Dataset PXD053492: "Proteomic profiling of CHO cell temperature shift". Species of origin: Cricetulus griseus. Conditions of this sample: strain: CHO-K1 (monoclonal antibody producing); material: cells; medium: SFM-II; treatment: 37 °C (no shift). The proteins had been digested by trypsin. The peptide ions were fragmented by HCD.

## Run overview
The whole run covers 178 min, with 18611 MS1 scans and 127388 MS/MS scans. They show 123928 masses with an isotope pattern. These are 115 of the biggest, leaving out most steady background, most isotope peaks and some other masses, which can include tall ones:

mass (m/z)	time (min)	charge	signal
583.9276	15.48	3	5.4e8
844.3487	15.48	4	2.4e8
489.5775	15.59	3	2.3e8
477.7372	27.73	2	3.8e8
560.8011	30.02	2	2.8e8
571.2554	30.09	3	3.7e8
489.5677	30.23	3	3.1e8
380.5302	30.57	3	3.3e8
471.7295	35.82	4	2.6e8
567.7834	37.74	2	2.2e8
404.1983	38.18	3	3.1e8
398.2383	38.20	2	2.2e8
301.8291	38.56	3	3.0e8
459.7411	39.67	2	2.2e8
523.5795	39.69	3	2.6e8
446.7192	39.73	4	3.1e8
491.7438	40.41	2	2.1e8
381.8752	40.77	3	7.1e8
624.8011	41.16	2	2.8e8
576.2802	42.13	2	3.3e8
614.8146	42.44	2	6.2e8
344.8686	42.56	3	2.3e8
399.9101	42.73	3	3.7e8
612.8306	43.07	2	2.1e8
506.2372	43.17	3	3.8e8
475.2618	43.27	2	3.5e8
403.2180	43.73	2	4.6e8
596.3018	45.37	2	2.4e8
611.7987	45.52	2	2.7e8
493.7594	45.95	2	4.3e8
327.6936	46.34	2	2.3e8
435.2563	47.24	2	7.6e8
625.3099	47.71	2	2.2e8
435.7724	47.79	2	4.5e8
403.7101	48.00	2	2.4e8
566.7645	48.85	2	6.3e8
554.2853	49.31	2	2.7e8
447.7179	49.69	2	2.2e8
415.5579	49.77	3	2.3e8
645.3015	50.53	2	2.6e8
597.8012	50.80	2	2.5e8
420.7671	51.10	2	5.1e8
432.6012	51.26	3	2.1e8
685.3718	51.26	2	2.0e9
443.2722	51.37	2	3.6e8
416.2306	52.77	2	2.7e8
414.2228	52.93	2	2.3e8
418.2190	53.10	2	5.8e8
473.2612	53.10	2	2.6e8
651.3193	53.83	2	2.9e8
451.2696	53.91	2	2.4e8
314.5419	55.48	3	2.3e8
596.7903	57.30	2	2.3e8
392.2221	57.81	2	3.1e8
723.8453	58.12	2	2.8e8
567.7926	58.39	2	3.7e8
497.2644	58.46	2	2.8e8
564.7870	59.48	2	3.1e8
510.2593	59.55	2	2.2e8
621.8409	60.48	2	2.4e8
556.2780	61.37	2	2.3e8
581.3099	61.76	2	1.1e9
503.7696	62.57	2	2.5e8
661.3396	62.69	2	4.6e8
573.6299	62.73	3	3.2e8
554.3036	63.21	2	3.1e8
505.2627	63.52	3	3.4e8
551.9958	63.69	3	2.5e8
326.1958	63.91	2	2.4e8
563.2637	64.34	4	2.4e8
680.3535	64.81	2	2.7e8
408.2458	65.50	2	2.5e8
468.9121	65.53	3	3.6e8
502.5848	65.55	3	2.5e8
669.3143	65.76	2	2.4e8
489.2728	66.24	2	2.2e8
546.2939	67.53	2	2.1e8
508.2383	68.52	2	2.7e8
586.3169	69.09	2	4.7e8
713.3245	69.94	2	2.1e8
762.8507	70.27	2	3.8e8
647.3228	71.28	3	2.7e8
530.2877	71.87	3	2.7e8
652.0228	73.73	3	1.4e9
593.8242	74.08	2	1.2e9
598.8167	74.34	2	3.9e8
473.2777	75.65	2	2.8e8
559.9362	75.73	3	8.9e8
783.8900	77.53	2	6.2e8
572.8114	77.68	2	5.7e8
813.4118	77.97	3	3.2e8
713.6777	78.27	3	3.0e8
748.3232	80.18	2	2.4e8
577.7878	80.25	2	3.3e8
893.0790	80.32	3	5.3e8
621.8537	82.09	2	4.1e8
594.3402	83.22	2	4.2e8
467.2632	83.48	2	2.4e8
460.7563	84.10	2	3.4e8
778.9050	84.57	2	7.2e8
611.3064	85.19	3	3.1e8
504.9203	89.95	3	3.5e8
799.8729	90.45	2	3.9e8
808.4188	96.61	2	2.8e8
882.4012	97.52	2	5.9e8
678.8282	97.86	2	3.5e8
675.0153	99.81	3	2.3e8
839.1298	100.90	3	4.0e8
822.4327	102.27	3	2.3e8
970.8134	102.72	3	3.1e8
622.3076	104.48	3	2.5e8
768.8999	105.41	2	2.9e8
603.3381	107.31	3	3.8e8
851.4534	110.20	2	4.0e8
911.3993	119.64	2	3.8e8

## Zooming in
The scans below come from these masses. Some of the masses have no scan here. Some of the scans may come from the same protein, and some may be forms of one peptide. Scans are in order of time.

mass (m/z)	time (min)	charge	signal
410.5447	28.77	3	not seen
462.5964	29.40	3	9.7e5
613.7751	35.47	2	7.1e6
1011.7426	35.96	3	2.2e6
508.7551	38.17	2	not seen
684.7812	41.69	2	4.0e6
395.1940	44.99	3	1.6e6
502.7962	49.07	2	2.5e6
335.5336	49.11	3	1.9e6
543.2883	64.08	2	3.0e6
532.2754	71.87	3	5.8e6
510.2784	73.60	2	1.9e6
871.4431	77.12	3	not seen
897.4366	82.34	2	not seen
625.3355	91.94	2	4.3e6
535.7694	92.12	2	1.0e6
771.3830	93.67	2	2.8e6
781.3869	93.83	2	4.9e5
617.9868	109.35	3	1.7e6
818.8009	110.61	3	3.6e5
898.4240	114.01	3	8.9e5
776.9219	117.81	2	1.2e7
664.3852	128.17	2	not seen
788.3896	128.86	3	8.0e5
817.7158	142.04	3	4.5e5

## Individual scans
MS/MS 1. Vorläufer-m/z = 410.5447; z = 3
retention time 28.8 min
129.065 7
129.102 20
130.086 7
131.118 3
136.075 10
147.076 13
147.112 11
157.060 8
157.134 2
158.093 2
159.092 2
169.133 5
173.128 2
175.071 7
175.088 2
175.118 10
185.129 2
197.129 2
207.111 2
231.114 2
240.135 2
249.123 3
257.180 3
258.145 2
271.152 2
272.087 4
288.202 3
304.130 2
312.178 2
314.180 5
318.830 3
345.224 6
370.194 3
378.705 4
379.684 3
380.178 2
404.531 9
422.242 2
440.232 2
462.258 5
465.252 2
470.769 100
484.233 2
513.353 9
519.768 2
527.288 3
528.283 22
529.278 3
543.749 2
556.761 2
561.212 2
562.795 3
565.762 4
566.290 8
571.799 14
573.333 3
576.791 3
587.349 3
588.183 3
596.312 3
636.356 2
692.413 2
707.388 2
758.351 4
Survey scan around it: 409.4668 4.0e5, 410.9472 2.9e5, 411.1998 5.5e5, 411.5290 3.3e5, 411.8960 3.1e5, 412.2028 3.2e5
Fragment ions: 175.118 is y1 | 345.224 is y3 | 573.333 is y5 | 422.242 is y7 2+ | 470.769 is y8 2+ | 314.180 is y8 3+ | 528.283 is y9 2+ | 571.799 is y10 2+ | 175.071 is b2 | 158.093 is y1-NH3 | 462.258 is y8-NH3 2+ | 519.768 is y9-NH3 2+ | 562.795 is y10-H2O 2+ | 157.060 is b2-H2O | 272.087 is b3-H2O | 147.076 is a2 | 271.152 is NR internal | 596.312 is PNRVE internal
Sequence: SSDPNRVELGR, 99%

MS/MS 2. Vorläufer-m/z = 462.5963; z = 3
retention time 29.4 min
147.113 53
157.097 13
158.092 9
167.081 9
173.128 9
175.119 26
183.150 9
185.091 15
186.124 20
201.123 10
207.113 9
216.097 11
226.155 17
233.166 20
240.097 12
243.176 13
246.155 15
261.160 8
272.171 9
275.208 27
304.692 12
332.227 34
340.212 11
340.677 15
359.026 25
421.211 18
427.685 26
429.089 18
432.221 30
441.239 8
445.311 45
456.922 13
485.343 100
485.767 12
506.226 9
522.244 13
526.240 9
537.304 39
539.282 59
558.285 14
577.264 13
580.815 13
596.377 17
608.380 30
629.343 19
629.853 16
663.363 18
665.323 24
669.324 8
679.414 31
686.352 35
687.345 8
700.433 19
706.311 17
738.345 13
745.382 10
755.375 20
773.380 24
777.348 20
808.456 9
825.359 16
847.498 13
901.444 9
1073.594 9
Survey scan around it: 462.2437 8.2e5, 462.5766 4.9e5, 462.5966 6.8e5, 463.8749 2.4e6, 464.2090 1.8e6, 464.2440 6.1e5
Fragment ions: 147.113 is y1 | 275.208 is y2 | 485.343 is y4 | 243.176 is y4 2+ | 700.433 is y6 | 847.498 is y7 | 1073.594 is y9 | 537.304 is y9 2+ | 580.815 is y10 2+ | 629.343 is y11 2+ | 226.155 is b2 | 157.097 is b3 2+ | 539.282 is b5 | 686.352 is b6 | 773.380 is b7 | 901.444 is b8 | 596.377 is y5-NH3 | 669.324 is b6-NH3 | 755.375 is b7-H2O | 745.382 is a7 | 456.922 is precursor-NH3 3+ | 167.081 is PS-H2O internal | 185.091 is PS internal | 216.097 is SQ internal
Sequence: KPSPEFSQPLKK, 99%
Further peaks fit a co-eluting peptide: M[+15.9949]KETAEAYLGKK (3+), giving 332.227 is y3 | 445.311 is y4 | 506.226 is b4 | 577.264 is b5 | 679.414 is y6 | 706.311 is b6 | 777.348 is b7 | 808.456 is y7

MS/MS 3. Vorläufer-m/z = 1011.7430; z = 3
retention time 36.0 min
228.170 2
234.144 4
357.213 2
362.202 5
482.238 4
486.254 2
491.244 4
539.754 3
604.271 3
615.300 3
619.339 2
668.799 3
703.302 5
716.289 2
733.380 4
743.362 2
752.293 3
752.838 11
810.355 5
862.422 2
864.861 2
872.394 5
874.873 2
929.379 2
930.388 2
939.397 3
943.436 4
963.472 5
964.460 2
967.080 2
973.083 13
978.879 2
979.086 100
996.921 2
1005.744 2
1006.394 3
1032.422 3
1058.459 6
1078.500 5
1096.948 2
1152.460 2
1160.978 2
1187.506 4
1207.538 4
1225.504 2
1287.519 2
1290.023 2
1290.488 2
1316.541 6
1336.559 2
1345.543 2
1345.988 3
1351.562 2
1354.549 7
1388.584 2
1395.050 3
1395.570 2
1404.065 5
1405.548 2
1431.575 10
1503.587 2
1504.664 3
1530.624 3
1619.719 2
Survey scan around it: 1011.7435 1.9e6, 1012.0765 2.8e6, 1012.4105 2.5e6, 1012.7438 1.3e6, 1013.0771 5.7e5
Fragment ions: 234.144 is y2 | 362.202 is y4 | 491.244 is y5 | 619.339 is y6 | 733.380 is y7 | 862.422 is y8 | 963.472 is y9 | 482.238 is y9 2+ | 1078.500 is y10 | 539.754 is y10 2+ | 1207.538 is y11 | 604.271 is y11 2+ | 668.799 is y12 2+ | 1503.587 is y13 | 752.293 is y13 2+ | 228.170 is b2 | 357.213 is b3 | 486.254 is b4 | 615.300 is b5 | 743.362 is b6 | 872.394 is b7 | 943.436 is b8 | 1058.459 is b9 | 1187.506 is b10 | 1316.541 is b11 | 1431.575 is b12 | 716.289 is b12 2+ | 1530.624 is b13 | 703.302 is y13-H3PO4 2+ | 1504.664 is y14-H3PO4 | 752.838 is y14-H3PO4 2+ | 1619.719 is y15-H3PO4 | 810.355 is y15-H3PO4 2+ | 874.873 is y16-H3PO4 2+ | 939.397 is y17-H3PO4 2+ | 996.921 is y18-H3PO4 2+ | 1032.422 is y19-H3PO4 2+ | 1096.948 is y20-H3PO4 2+ | 1160.978 is y21-H3PO4 2+ | 1225.504 is y22-H3PO4 2+ | 1290.023 is y23-H3PO4 2+ | 1354.549 is y24-H3PO4 2+ | 1404.065 is y25-H3PO4 2+ | 864.861 is b15-H3PO4 2+ | 929.379 is b16-H3PO4 2+ | 1287.519 is b22-H3PO4 2+ | 1351.562 is b24-H3PO4 2+ | 1395.050 is b25-H3PO4 2+ | 979.086 is precursor-H3PO4 3+ | 1005.744 is precursor-H2O 3+
Sequence: KVEEEQEADEEDVS[+79.9663]EEDTENKEGASK, 99%

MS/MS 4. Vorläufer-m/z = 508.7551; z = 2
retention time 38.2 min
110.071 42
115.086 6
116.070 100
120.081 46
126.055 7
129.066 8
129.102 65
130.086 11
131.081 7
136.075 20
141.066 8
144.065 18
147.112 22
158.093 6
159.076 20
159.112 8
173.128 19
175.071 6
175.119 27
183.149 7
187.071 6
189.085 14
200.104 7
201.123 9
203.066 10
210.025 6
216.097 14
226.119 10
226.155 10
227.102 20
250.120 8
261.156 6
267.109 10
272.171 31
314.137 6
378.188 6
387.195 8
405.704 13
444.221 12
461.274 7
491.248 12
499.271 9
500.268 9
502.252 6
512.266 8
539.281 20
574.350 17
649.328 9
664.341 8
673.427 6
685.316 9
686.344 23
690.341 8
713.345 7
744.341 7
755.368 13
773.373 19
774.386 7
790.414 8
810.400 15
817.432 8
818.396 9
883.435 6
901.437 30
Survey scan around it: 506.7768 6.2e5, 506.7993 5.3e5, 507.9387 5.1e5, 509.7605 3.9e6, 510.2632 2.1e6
Compared with scan 2, this peptide measures about 369.27 Da lighter. Recurring here: that scan's b2, b5, b6, b7 and b8. Shifted by that mass: scan 2's y4 to 116.070 (y1 here).
Fragment ions: 116.070 is y1 | 226.155 is b2 | 539.281 is b5 | 686.344 is b6 | 773.373 is b7 | 387.195 is b7 2+ | 901.437 is b8 | 226.119 is y2-H2O | 227.102 is y2-NH3 | 314.137 is y3-NH3 | 755.368 is b7-H2O | 378.188 is b7-H2O 2+ | 883.435 is b8-H2O | 120.081 is immonium F
Sequence: KPSPEFSQP, 98%

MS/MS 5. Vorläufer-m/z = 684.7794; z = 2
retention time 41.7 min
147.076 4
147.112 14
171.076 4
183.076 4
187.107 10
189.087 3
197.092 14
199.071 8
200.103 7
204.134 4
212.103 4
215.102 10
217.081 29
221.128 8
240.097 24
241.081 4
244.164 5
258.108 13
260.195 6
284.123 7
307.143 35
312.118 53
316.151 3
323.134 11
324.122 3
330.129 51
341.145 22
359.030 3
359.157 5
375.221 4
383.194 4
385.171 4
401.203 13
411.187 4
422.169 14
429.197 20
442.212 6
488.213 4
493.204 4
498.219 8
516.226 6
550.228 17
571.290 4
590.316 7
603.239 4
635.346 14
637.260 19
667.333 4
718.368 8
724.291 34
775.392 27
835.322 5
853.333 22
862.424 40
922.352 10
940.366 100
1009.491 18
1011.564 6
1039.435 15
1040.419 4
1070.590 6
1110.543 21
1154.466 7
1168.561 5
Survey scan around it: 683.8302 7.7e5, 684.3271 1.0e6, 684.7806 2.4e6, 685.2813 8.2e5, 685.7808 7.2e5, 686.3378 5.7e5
Fragment ions: 147.112 is y1 | 307.143 is y2 | 422.169 is y3 | 493.204 is y4 | 550.228 is y5 | 637.260 is y6 | 724.291 is y7 | 853.333 is y8 | 940.366 is y9 | 1039.435 is y10 | 1154.466 is y11 | 215.102 is b2 | 330.129 is b3 | 429.197 is b4 | 516.226 is b5 | 835.322 is y8-H2O | 922.352 is y9-H2O | 197.092 is b2-H2O | 312.118 is b3-H2O | 411.187 is b4-H2O | 498.219 is b5-H2O | 187.107 is a2 | 401.203 is a4 | 189.087 is TD-CO internal | 199.071 is TD-H2O internal | 217.081 is TD internal | 316.151 is TDV internal
Sequence: [+42.0106]-ATDVSESSGADC[+57.0215]K, 99%
Further peaks fit a co-eluting peptide: EQTFSGGASQDIK (2+), giving 258.108 is b2 | 260.195 is y2 | 359.157 is b3 | 375.221 is y3 | 590.316 is y5 | 718.368 is y7 | 775.392 is y8 | 862.424 is y9 | 1009.491 is y10 | 1110.543 is y11

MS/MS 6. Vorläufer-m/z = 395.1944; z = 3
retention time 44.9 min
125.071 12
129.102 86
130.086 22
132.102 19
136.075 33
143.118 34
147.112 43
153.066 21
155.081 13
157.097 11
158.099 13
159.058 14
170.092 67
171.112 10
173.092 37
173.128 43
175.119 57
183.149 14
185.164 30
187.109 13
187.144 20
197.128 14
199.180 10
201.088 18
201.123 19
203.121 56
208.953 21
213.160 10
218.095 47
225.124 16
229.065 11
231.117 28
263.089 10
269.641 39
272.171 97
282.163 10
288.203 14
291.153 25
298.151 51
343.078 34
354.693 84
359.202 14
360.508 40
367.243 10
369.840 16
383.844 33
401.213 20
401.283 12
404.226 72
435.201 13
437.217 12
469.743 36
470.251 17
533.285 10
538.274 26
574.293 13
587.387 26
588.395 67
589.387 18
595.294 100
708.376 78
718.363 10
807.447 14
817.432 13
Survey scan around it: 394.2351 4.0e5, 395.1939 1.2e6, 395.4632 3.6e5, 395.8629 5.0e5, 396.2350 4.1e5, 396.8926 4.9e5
Fragment ions: 175.119 is y1 | 272.171 is y2 | 401.213 is y3 | 538.274 is y4 | 269.641 is y4 2+ | 595.294 is y5 | 298.151 is y5 2+ | 708.376 is y6 | 354.693 is y6 2+ | 807.447 is y7 | 404.226 is y7 2+ | 469.743 is y8 2+ | 229.065 is b2-NH3 | 218.095 is a2 | 437.217 is LGHE internal
Sequence: NMMVLGHEPR, 99%

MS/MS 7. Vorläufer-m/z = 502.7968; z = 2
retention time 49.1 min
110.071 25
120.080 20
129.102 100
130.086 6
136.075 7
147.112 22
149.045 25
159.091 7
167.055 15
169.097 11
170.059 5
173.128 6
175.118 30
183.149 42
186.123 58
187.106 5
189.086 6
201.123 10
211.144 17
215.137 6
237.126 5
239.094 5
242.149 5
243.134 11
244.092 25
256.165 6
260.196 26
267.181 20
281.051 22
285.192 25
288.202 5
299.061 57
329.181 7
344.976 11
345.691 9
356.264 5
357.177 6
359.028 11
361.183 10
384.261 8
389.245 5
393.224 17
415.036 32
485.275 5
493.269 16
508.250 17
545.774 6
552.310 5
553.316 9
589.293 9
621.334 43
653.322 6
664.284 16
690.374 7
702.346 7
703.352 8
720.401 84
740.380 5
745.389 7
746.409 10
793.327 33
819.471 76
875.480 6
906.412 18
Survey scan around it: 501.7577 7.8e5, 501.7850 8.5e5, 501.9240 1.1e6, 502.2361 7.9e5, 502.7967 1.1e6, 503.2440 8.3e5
Fragment ions: 175.118 is y1 | 393.224 is y3 | 508.250 is y4 | 621.334 is y5 | 720.401 is y6 | 819.471 is y7 | 186.123 is b2 | 285.192 is b3 | 384.261 is b4 | 169.097 is b2-NH3 | 267.181 is b3-H2O | 356.264 is a4 | 120.080 is immonium F
Sequence: GKVVIDAFR, 99%

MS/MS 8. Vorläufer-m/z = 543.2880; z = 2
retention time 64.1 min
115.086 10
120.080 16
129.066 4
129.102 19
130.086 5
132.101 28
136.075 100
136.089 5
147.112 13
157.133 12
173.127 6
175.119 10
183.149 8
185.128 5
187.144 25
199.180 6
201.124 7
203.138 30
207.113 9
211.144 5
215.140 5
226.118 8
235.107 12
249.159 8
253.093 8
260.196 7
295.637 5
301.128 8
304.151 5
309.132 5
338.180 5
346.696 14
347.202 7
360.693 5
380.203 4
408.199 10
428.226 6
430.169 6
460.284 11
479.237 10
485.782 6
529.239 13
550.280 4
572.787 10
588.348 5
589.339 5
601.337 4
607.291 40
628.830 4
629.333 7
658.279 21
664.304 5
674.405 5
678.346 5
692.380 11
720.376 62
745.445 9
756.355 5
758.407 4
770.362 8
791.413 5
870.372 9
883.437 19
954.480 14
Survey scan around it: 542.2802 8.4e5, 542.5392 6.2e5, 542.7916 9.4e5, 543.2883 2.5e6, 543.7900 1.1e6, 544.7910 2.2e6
Fragment ions: 132.101 is y1 | 203.138 is y2 | 309.132 is b4 | 408.199 is b5 | 479.237 is b6 | 607.291 is b7 | 304.151 is b7 2+ | 720.376 is b8 | 360.693 is b8 2+ | 883.437 is b9 | 954.480 is b10 | 185.128 is y2-H2O | 295.637 is b7-NH3 2+ | 380.203 is a5 | 692.380 is a8 | 207.113 is YA-CO internal | 235.107 is YA internal | 136.075 is immonium Y
Sequence: GGGHVAQIYAI, 99%

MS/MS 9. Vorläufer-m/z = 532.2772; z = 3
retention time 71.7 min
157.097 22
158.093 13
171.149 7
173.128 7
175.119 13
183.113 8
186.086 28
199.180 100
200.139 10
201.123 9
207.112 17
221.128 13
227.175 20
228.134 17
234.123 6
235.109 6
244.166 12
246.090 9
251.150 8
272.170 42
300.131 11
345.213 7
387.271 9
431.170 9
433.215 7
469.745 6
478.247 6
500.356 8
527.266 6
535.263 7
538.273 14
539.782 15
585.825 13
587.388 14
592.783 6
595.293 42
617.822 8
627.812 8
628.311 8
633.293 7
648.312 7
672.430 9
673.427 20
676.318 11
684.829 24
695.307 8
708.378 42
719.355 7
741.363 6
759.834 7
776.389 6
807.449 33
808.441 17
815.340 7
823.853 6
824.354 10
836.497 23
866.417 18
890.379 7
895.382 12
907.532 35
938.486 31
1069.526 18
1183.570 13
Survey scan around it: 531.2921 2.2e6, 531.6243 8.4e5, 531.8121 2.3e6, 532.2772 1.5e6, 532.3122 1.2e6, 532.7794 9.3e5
Relative to scan 6, the neutral mass is about 411.25 Da heavier. Shared peaks include that scan's y1, y2, y4, y5, y6, y7 and y8 2+.
Fragment ions: 175.119 is y1 | 272.170 is y2 | 538.273 is y4 | 595.293 is y5 | 708.378 is y6 | 807.449 is y7 | 938.486 is y8 | 469.745 is y8 2+ | 1069.526 is y9 | 535.263 is y9 2+ | 1183.570 is y10 | 627.812 is y11 2+ | 684.829 is y12 2+ | 741.363 is y13 2+ | 227.175 is b2 | 158.093 is y1-NH3 | 676.318 is y12-NH3 2+ | 199.180 is a2 | 186.086 is NA internal | 200.139 is IN-CO internal | 228.134 is IN internal | 246.090 is NM internal | 300.131 is NAN internal | 431.170 is NANM internal | 628.311 is y11 2+ isotope
Sequence: LINANMMVLGHEPR, 99%

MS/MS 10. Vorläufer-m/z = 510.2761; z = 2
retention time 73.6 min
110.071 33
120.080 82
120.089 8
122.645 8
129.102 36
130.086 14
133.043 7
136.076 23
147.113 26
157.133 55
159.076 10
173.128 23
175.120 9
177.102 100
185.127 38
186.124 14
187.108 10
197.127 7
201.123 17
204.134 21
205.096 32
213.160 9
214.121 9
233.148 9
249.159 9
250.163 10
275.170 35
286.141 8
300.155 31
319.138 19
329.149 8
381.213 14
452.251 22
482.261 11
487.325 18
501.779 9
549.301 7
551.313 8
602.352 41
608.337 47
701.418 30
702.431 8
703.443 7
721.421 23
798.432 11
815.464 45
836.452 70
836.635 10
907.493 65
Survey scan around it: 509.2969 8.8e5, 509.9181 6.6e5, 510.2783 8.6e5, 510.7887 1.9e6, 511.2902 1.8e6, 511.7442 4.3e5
Fragment ions: 147.113 is y1 | 204.134 is y2 | 275.170 is y3 | 487.325 is y5 | 602.352 is y6 | 701.418 is y7 | 815.464 is y8 | 205.096 is b2 | 319.138 is b3 | 129.102 is y1-H2O | 130.086 is y1-NH3 | 186.124 is y2-H2O | 187.108 is y2-NH3 | 798.432 is y8-NH3 | 177.102 is a2 | 213.160 is LV internal | 120.080 is immonium F
Sequence: GFNVDLVAGK, 99%

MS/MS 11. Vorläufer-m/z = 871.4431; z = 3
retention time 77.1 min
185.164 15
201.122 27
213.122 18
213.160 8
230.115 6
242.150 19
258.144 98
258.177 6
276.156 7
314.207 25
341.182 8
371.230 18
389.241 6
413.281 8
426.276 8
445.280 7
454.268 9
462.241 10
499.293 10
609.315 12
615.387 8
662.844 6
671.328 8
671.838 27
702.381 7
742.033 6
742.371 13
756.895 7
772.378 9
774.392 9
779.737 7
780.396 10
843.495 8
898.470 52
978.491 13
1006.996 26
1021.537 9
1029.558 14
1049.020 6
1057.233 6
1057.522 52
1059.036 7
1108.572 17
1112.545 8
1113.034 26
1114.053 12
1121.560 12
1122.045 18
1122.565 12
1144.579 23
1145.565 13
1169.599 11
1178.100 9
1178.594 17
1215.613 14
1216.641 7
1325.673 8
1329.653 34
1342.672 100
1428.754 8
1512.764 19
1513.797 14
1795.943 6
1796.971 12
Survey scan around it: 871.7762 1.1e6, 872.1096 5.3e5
Fragment ions: 276.156 is y2 | 389.241 is y3 | 702.381 is y6 | 1021.537 is y9 | 1108.572 is y10 | 1342.672 is y12 | 671.838 is y12 2+ | 1512.764 is y14 | 756.895 is y14 2+ | 1795.943 is y17 | 898.470 is y17 2+ | 978.491 is y18 2+ | 1006.996 is y19 2+ | 1057.522 is y20 2+ | 1121.560 is y21 2+ | 1178.100 is y22 2+ | 258.144 is b3 | 371.230 is b4 | 499.293 is b5 | 1112.545 is b22 2+ | 1325.673 is y12-NH3 | 662.844 is y12-H2O 2+ | 1049.020 is y20-NH3 2+ | 1113.034 is y21-NH3 2+ | 1169.599 is y22-NH3 2+ | 185.164 is VL-CO internal | 213.160 is VL internal | 230.115 is QT internal | 242.150 is LQ internal | 341.182 is PSVG internal | 454.268 is PSVGI internal | 1178.594 is y22 2+ isotope
Sequence: SAVLQTGC[+57.0215]PSVGIPHSGYVNAQLEK, 99%

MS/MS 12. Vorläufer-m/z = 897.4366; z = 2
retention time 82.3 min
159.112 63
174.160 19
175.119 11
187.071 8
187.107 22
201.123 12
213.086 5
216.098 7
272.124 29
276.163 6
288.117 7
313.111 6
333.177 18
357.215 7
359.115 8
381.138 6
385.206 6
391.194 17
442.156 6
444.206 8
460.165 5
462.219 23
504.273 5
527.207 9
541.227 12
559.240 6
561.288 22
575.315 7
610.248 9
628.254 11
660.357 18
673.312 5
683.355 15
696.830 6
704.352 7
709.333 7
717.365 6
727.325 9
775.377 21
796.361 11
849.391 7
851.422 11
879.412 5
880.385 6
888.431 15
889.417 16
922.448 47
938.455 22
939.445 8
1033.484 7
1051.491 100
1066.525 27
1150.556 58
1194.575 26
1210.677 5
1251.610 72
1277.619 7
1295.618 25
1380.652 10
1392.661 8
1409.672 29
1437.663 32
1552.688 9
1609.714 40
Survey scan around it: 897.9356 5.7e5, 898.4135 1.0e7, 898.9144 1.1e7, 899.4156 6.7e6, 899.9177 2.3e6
Fragment ions: 175.119 is y1 | 391.194 is y3 | 504.273 is y4 | 575.315 is y5 | 704.352 is y6 | 851.422 is y7 | 938.455 is y8 | 1066.525 is y9 | 1194.575 is y10 | 1295.618 is y11 | 1409.672 is y12 | 272.124 is b3 | 385.206 is b4 | 1277.619 is y11-H2O | 1392.661 is y12-NH3 | 696.830 is y12-NH3 2+ | 357.215 is a4 | 888.431 is precursor-H2O 2+ | 444.206 is DINT internal
Sequence: GVDINTQQSFEALSER, 99%

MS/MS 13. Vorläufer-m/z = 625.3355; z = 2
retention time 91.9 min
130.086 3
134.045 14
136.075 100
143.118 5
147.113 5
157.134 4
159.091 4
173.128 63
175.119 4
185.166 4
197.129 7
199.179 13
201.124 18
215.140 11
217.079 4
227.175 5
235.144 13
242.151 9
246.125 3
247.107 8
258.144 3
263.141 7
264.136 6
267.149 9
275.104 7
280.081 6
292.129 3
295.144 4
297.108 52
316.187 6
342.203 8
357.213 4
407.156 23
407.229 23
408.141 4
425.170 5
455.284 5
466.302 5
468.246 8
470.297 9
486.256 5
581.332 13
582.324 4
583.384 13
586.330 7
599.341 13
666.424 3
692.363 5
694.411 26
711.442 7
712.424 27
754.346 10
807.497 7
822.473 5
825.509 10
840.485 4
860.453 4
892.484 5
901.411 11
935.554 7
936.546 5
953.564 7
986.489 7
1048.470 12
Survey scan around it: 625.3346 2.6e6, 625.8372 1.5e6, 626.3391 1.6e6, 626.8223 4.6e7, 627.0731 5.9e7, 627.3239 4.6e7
Fragment ions: 134.045 is y1 | 297.108 is y2 | 425.170 is y3 | 486.256 is b4 | 599.341 is b5 | 712.424 is b6 | 825.509 is b7 | 953.564 is b8 | 407.156 is y3-H2O | 408.141 is y3-NH3 | 468.246 is b4-H2O | 581.332 is b5-H2O | 694.411 is b6-H2O | 807.497 is b7-H2O | 935.554 is b8-H2O | 936.546 is b8-NH3 | 215.140 is a2 | 199.179 is IL-CO internal | 227.175 is IL internal | 242.151 is IQ internal | 264.136 is QY-CO internal | 292.129 is QY internal | 342.203 is DIL internal | 357.213 is IKD internal | 455.284 is DILI internal | 470.297 is IKDI internal | 136.075 is immonium Y
Sequence: EIKDILIQYD, 99%

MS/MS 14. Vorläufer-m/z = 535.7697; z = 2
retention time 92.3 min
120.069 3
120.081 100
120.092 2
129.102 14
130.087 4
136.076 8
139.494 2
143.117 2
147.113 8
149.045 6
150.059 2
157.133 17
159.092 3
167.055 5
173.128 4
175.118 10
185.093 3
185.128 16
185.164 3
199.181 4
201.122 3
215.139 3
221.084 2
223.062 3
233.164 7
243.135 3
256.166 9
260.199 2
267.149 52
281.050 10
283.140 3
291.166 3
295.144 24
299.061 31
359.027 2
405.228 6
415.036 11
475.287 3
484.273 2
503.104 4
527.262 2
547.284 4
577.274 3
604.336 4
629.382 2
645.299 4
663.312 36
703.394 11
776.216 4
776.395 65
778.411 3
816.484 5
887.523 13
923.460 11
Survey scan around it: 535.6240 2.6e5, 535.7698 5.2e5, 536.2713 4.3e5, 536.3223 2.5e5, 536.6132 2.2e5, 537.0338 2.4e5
Fragment ions: 175.118 is y1 | 405.228 is y3 | 663.312 is y5 | 776.395 is y6 | 923.460 is y7 | 295.144 is b2 | 645.299 is y5-H2O | 267.149 is a2 | 527.262 is precursor-NH3 2+ | 215.139 is IE-CO internal | 243.135 is IE internal | 120.081 is immonium F
Sequence: FFIEEMVR, 98%

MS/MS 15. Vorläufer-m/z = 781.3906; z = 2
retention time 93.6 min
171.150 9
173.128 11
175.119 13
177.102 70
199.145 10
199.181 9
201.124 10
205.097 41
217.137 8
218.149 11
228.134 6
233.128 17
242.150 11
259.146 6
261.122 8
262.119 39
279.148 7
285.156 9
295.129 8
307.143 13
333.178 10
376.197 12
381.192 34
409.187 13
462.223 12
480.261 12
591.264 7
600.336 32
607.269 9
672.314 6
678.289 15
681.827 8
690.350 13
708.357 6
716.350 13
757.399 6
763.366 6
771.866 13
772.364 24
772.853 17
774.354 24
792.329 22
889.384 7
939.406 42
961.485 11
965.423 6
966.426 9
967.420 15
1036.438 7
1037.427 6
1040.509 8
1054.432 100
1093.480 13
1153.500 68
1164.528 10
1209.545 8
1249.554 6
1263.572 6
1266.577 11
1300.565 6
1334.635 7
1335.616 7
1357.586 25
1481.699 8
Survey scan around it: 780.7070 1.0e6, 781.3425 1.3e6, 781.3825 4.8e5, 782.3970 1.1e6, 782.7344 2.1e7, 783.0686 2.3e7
Fragment ions: 175.119 is y1 | 774.354 is y6 | 889.384 is y7 | 1036.438 is y8 | 1093.480 is y9 | 1263.572 is y11 | 1334.635 is y12 | 199.181 is a2
Sequence: ILAGLGFDPEMQNR as its M+1 isotope, 80%
Further peaks fit a co-eluting peptide: GFGFVDFNSEEDAK (2+), giving 205.097 is b2 | 218.149 is y2 | 262.119 is b3 | 333.178 is y3 | 409.187 is b4 | 462.223 is y4 | 591.264 is y5 | 939.406 is y8 | 1054.432 is y9 | 1153.500 is y10 | 1300.565 is y11 | 1357.586 is y12

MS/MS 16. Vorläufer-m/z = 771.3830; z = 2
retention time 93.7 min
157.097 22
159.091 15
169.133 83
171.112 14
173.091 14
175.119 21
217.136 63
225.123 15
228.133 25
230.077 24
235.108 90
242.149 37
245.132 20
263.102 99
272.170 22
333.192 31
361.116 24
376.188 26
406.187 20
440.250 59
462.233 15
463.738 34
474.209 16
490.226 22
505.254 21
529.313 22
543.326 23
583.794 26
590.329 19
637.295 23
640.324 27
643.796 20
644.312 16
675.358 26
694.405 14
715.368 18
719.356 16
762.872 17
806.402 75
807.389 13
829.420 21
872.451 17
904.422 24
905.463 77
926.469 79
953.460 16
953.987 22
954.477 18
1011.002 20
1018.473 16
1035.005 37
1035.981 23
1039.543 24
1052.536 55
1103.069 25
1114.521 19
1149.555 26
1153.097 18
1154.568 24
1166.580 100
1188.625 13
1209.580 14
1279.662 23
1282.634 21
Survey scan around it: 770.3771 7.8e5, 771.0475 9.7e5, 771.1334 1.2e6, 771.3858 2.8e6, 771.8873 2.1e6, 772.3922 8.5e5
Fragment ions: 333.192 is y2 | 462.233 is y3 | 590.329 is y4 | 806.402 is y6 | 905.463 is y7 | 1052.536 is y8 | 1166.580 is y9 | 583.794 is y9 2+ | 1279.662 is y10 | 263.102 is b2 | 376.188 is b3 | 490.226 is b4 | 637.295 is b5 | 1209.580 is b10 | 1149.555 is y9-NH3 | 235.108 is a2 | 762.872 is precursor-NH3 2+ | 159.091 is immonium W
Sequence: DFINFVSEKEWK, 99%
Further peaks fit a co-eluting peptide: SPPTVLVIC[+57.0215]GPGNNGGDGLVC[+57.0215]AR (3+), giving 175.119 is y1 | 406.187 is y3 | 505.254 is y4 | 675.358 is y6 | 904.422 is y9 | 1018.473 is y10

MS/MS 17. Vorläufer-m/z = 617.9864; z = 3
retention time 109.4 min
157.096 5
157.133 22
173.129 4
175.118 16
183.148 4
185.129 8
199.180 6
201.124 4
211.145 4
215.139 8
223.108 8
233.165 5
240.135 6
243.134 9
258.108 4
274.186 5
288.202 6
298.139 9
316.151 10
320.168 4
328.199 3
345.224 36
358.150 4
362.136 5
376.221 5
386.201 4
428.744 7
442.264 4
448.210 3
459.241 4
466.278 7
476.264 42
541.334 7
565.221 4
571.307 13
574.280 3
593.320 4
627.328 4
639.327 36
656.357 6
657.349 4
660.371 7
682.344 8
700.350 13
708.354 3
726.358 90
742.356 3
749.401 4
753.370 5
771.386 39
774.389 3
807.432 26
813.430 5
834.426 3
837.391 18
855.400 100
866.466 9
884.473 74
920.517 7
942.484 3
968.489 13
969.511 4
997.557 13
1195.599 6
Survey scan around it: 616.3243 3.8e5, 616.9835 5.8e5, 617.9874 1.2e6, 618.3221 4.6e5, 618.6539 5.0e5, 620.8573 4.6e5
Fragment ions: 175.118 is y1 | 288.202 is y2 | 345.224 is y3 | 476.264 is y4 | 639.327 is y5 | 320.168 is y5 2+ | 726.358 is y6 | 855.400 is y7 | 968.489 is y8 | 834.426 is y14 2+ | 185.129 is b2 | 442.264 is b4 | 541.334 is b5 | 656.357 is b6 | 771.386 is b7 | 386.201 is b7 2+ | 884.473 is b8 | 997.557 is b9 | 328.199 is y3-NH3 | 459.241 is y4-NH3 | 708.354 is y6-H2O | 837.391 is y7-H2O | 753.370 is b7-H2O | 866.466 is b8-H2O | 157.133 is a2 | 215.139 is IE-CO internal | 243.134 is IE internal
Sequence: AIEKVDDLLESYMGIR, 99%
Further peaks fit a co-eluting peptide: DSLIFLVDASR (2+), giving 316.151 is b3 | 660.371 is y6 | 807.432 is y7 | 920.517 is y8

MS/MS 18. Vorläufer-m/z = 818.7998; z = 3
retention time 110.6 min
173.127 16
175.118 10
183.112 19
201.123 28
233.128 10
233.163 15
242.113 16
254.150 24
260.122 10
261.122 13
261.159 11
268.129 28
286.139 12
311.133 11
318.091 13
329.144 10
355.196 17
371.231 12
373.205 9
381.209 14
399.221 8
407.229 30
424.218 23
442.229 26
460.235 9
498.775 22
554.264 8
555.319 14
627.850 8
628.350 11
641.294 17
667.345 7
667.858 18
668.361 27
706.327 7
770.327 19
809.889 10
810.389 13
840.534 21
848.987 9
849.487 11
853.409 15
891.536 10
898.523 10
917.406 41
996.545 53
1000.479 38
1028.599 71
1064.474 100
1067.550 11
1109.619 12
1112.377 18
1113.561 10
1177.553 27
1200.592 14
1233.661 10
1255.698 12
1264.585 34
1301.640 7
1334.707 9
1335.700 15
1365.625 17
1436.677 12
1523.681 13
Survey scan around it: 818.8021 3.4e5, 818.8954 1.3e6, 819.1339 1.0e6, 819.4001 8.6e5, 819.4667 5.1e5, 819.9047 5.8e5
Fragment ions: 175.118 is y1 | 840.534 is y8 | 848.987 is y16 2+ | 898.523 is y17 2+ | 1028.599 is y19 2+ | 286.139 is b3 | 399.221 is b4 | 268.129 is b3-H2O | 381.209 is b4-H2O | 849.487 is y16 2+ isotope
Sequence: SPTIPYVGTISEQLKPGSLIVVR, 90%

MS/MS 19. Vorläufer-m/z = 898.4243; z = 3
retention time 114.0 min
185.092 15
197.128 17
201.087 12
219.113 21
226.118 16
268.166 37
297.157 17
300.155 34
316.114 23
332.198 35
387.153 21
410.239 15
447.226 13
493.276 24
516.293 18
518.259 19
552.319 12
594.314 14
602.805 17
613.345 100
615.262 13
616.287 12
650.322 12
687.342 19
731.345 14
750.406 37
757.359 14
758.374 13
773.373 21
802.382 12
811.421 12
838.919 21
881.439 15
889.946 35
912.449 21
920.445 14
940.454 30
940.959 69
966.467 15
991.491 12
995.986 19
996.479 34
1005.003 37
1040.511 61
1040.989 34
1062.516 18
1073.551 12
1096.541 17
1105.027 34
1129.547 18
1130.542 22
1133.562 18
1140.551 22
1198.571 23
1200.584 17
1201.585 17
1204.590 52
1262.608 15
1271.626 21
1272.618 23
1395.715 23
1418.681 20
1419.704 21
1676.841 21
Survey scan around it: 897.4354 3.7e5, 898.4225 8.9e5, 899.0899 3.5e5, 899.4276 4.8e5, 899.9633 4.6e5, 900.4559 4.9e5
Fragment ions: 516.293 is y4 | 613.345 is y5 | 750.406 is y6 | 966.467 is y8 | 1129.547 is y9 | 1200.584 is y10 | 1271.626 is y11 | 1418.681 is y12 | 940.454 is y17 2+ | 300.155 is b3 | 615.262 is b6 | 995.986 is y18-NH3 2+ | 316.114 is EDA internal | 332.198 is LFA internal | 387.153 is DAEA internal | 996.479 is y18-NH3 2+ isotope | 1130.542 is y9 isotope | 1201.585 is y10 isotope | 1272.618 is y11 isotope
Sequence: AVEDAEAQGFSGLFAAYTDHPPPFR, 90%

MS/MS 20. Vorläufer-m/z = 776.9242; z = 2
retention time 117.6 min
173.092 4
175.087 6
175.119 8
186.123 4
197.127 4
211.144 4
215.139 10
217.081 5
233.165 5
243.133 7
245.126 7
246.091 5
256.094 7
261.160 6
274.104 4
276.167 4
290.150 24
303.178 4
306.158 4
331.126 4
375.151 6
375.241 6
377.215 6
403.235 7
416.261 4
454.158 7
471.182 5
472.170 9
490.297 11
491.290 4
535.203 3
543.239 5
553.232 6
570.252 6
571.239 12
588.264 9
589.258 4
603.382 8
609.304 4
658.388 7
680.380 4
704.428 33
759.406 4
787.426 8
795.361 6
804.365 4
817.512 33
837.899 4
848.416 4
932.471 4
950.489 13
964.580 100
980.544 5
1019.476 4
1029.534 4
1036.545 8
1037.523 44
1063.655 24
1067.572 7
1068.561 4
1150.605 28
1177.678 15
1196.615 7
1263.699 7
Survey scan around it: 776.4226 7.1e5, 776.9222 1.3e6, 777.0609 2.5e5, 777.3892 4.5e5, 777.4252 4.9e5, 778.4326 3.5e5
Fragment ions: 175.119 is y1 | 303.178 is y2 | 416.261 is y3 | 658.388 is y5 | 787.426 is y6 | 950.489 is y7 | 1037.523 is y8 | 1150.605 is y9 | 1263.699 is y10 | 290.150 is b3 | 403.235 is b4 | 932.471 is y7-H2O | 375.241 is a4
Sequence: AAFLLSYEELLQR, 99%
Further peaks fit a co-eluting peptide: GTDTNVFITILTTR (2+), giving 274.104 is b3 | 276.167 is y2 | 375.151 is b4 | 377.215 is y3 | 490.297 is y4 | 588.264 is b6 | 603.382 is y5 | 704.428 is y6 | 817.512 is y7 | 848.416 is b8 | 964.580 is y8 | 1063.655 is y9

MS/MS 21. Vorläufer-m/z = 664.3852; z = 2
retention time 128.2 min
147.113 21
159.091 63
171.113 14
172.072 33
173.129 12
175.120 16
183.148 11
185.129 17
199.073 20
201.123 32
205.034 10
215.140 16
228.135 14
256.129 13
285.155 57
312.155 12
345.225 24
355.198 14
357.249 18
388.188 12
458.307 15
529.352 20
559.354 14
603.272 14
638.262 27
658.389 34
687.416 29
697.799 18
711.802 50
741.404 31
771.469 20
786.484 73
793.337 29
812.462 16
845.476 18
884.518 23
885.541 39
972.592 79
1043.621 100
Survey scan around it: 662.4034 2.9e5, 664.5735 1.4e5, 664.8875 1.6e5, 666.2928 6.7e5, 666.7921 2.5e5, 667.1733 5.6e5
Fragment ions: 175.120 is y1 | 559.354 is y5 | 687.416 is y6 | 786.484 is y7 | 972.592 is y9 | 1043.621 is y10 | 172.072 is b2 | 285.155 is b3 | 171.113 is GL internal | 173.129 is LS-CO internal | 185.129 is LA internal | 201.123 is LS internal | 228.135 is VQ internal
Sequence: NGLASVVQALLSR, 99%

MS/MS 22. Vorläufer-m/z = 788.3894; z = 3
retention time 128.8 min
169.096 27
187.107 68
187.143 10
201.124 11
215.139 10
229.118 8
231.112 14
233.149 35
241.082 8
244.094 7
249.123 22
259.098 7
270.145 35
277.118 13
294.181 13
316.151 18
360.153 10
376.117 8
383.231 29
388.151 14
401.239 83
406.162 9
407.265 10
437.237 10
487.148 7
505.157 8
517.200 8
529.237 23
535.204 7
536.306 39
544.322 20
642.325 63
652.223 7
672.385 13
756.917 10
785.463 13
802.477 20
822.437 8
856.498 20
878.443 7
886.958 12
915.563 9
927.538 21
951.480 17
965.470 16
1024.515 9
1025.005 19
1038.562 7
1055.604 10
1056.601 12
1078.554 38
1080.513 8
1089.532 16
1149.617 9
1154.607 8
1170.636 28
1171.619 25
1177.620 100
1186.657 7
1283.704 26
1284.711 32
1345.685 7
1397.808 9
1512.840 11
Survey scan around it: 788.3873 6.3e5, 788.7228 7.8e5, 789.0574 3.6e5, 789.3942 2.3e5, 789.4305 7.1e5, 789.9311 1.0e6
Fragment ions: 294.181 is y2 | 407.265 is y3 | 544.322 is y4 | 672.385 is y5 | 785.463 is y6 | 856.498 is y7 | 927.538 is y8 | 1055.604 is y9 | 1170.636 is y10 | 1283.704 is y11 | 1024.515 is y17 2+ | 187.107 is b2 | 316.151 is b3 | 1038.562 is y9-NH3 | 1080.513 is y18-NH3 2+ | 169.096 is b2-H2O | 376.117 is EMD internal | 388.151 is EFE-H2O internal | 406.162 is EFE internal | 505.157 is EEMD internal | 535.204 is EFEE internal | 1056.601 is y9 isotope | 1284.711 is y11 isotope
Sequence: SVEFEEMDILDQAALQHLFK, 99%

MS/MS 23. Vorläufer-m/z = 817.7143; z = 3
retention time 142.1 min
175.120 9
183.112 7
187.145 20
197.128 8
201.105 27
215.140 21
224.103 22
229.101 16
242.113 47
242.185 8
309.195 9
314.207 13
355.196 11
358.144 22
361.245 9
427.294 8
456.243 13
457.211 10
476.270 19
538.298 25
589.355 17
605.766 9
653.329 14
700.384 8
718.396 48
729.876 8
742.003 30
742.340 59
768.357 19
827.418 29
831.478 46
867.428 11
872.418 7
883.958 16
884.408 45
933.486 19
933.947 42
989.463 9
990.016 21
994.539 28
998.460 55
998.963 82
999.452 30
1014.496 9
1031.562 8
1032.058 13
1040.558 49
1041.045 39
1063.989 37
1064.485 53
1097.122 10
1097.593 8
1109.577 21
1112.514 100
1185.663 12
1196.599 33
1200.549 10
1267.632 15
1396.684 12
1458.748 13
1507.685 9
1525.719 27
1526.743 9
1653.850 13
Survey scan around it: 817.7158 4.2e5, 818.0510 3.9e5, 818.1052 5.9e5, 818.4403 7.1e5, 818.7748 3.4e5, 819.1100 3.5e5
Fragment ions: 175.120 is y1 | 538.298 is y4 | 653.329 is y5 | 768.357 is y6 | 867.428 is y7 | 1014.496 is y8 | 884.408 is y15 2+ | 933.947 is y16 2+ | 998.460 is y17 2+ | 1063.989 is y18 2+ | 1112.514 is y19 2+ | 989.463 is y17-H2O 2+ | 358.144 is PME internal | 457.211 is VPME internal | 998.963 is y17 2+ isotope | 1064.485 is y18 2+ isotope
Sequence: AGVPMEVMGLMLGEFVDDYTVR and a sodium ion in place of a proton (+21.982 Da), position not fixed by the fragments, 90%

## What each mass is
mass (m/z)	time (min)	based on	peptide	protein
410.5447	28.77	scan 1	SSDPNRVELGR	Vps18
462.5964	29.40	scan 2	KPSPEFSQPLKK	Tmx1
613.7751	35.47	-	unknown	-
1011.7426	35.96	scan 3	KVEEEQEADEEDVS[+79.9663]EEDTENKEGASK	Tmx1
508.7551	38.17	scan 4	KPSPEFSQP	Tmx1
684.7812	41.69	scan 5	[+42.0106]-ATDVSESSGADC[+57.0215]K	Denr
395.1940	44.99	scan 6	NMMVLGHEPR	Psmd14
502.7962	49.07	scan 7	GKVVIDAFR	Psmd14
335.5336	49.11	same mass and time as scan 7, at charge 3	GKVVIDAFR	Psmd14
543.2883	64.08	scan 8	GGGHVAQIYAI	Small ribosomal subunit protein uS9 (A0A061HWF5)
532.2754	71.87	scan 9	LINANMMVLGHEPR	Psmd14
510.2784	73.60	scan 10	GFNVDLVAGK	Lgals8
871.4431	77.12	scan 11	SAVLQTGC[+57.0215]PSVGIPHSGYVNAQLEK	Vps18
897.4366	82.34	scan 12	GVDINTQQSFEALSER	Psmd14
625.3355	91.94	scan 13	EIKDILIQYD	Small ribosomal subunit protein uS9 (A0A061HWF5)
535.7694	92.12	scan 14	FFIEEMVR	Gale
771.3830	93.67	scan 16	DFINFVSEKEWK	Tmx1
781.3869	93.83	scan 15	ILAGLGFDPEMQNR as its M+1 isotope (uncertain)	-
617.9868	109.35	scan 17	AIEKVDDLLESYMGIR	Prostaglandin E2 receptor EP1 subtype (A0A061I954)
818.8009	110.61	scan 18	SPTIPYVGTISEQLKPGSLIVVR	Lgals8
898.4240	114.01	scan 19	AVEDAEAQGFSGLFAAYTDHPPPFR	Vps18
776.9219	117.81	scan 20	AAFLLSYEELLQR	Itih5
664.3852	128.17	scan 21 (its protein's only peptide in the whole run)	NGLASVVQALLSR	Ankrd52 (rests on one peptide)
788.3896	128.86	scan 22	SVEFEEMDILDQAALQHLFK	Gale
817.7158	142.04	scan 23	AGVPMEVMGLMLGEFVDDYTVR with a sodium ion in place of a proton (+21.982 Da); the site is not settled	Psmd14

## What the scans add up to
- Scans 1, 11 and 19: 3 peptides of Vacuolar protein sorting-associated protein 18 homolog (Vps18, G3ICK2). These scans cover residues 15-39, 84-94 and 235-259 of its 973 residues.
- Scans 2, 3, 4 and 16: 4 peptides of Thioredoxin-related transmembrane protein 1 (Tmx1, G3ILB1). These scans cover residues 122-133 and 221-257 of its 278 residues.
- Scans 6, 7, 9, 12 and 23: 5 peptides of 26S proteasome non-ATPase regulatory subunit 14 (Psmd14, G3I179). These scans cover residues 47-68, 124-139 and 153-175 of its 310 residues.
- Scans 8 and 13: 2 peptides of Small ribosomal subunit protein uS9 (H671_21736, A0A061HWF5). These scans cover residues 74-84 and 111-120 of its 150 residues.
- Scans 10 and 18: 2 peptides of Galectin (Lgals8, G3HWD9). These scans cover residues 13-35 and 212-221 of its 316 residues.
- Scans 14 and 22: 2 peptides of UDP-glucose 4-epimerase (Gale, A0A9J7K2W2). These scans cover residues 75-94 and 178-185 of its 364 residues.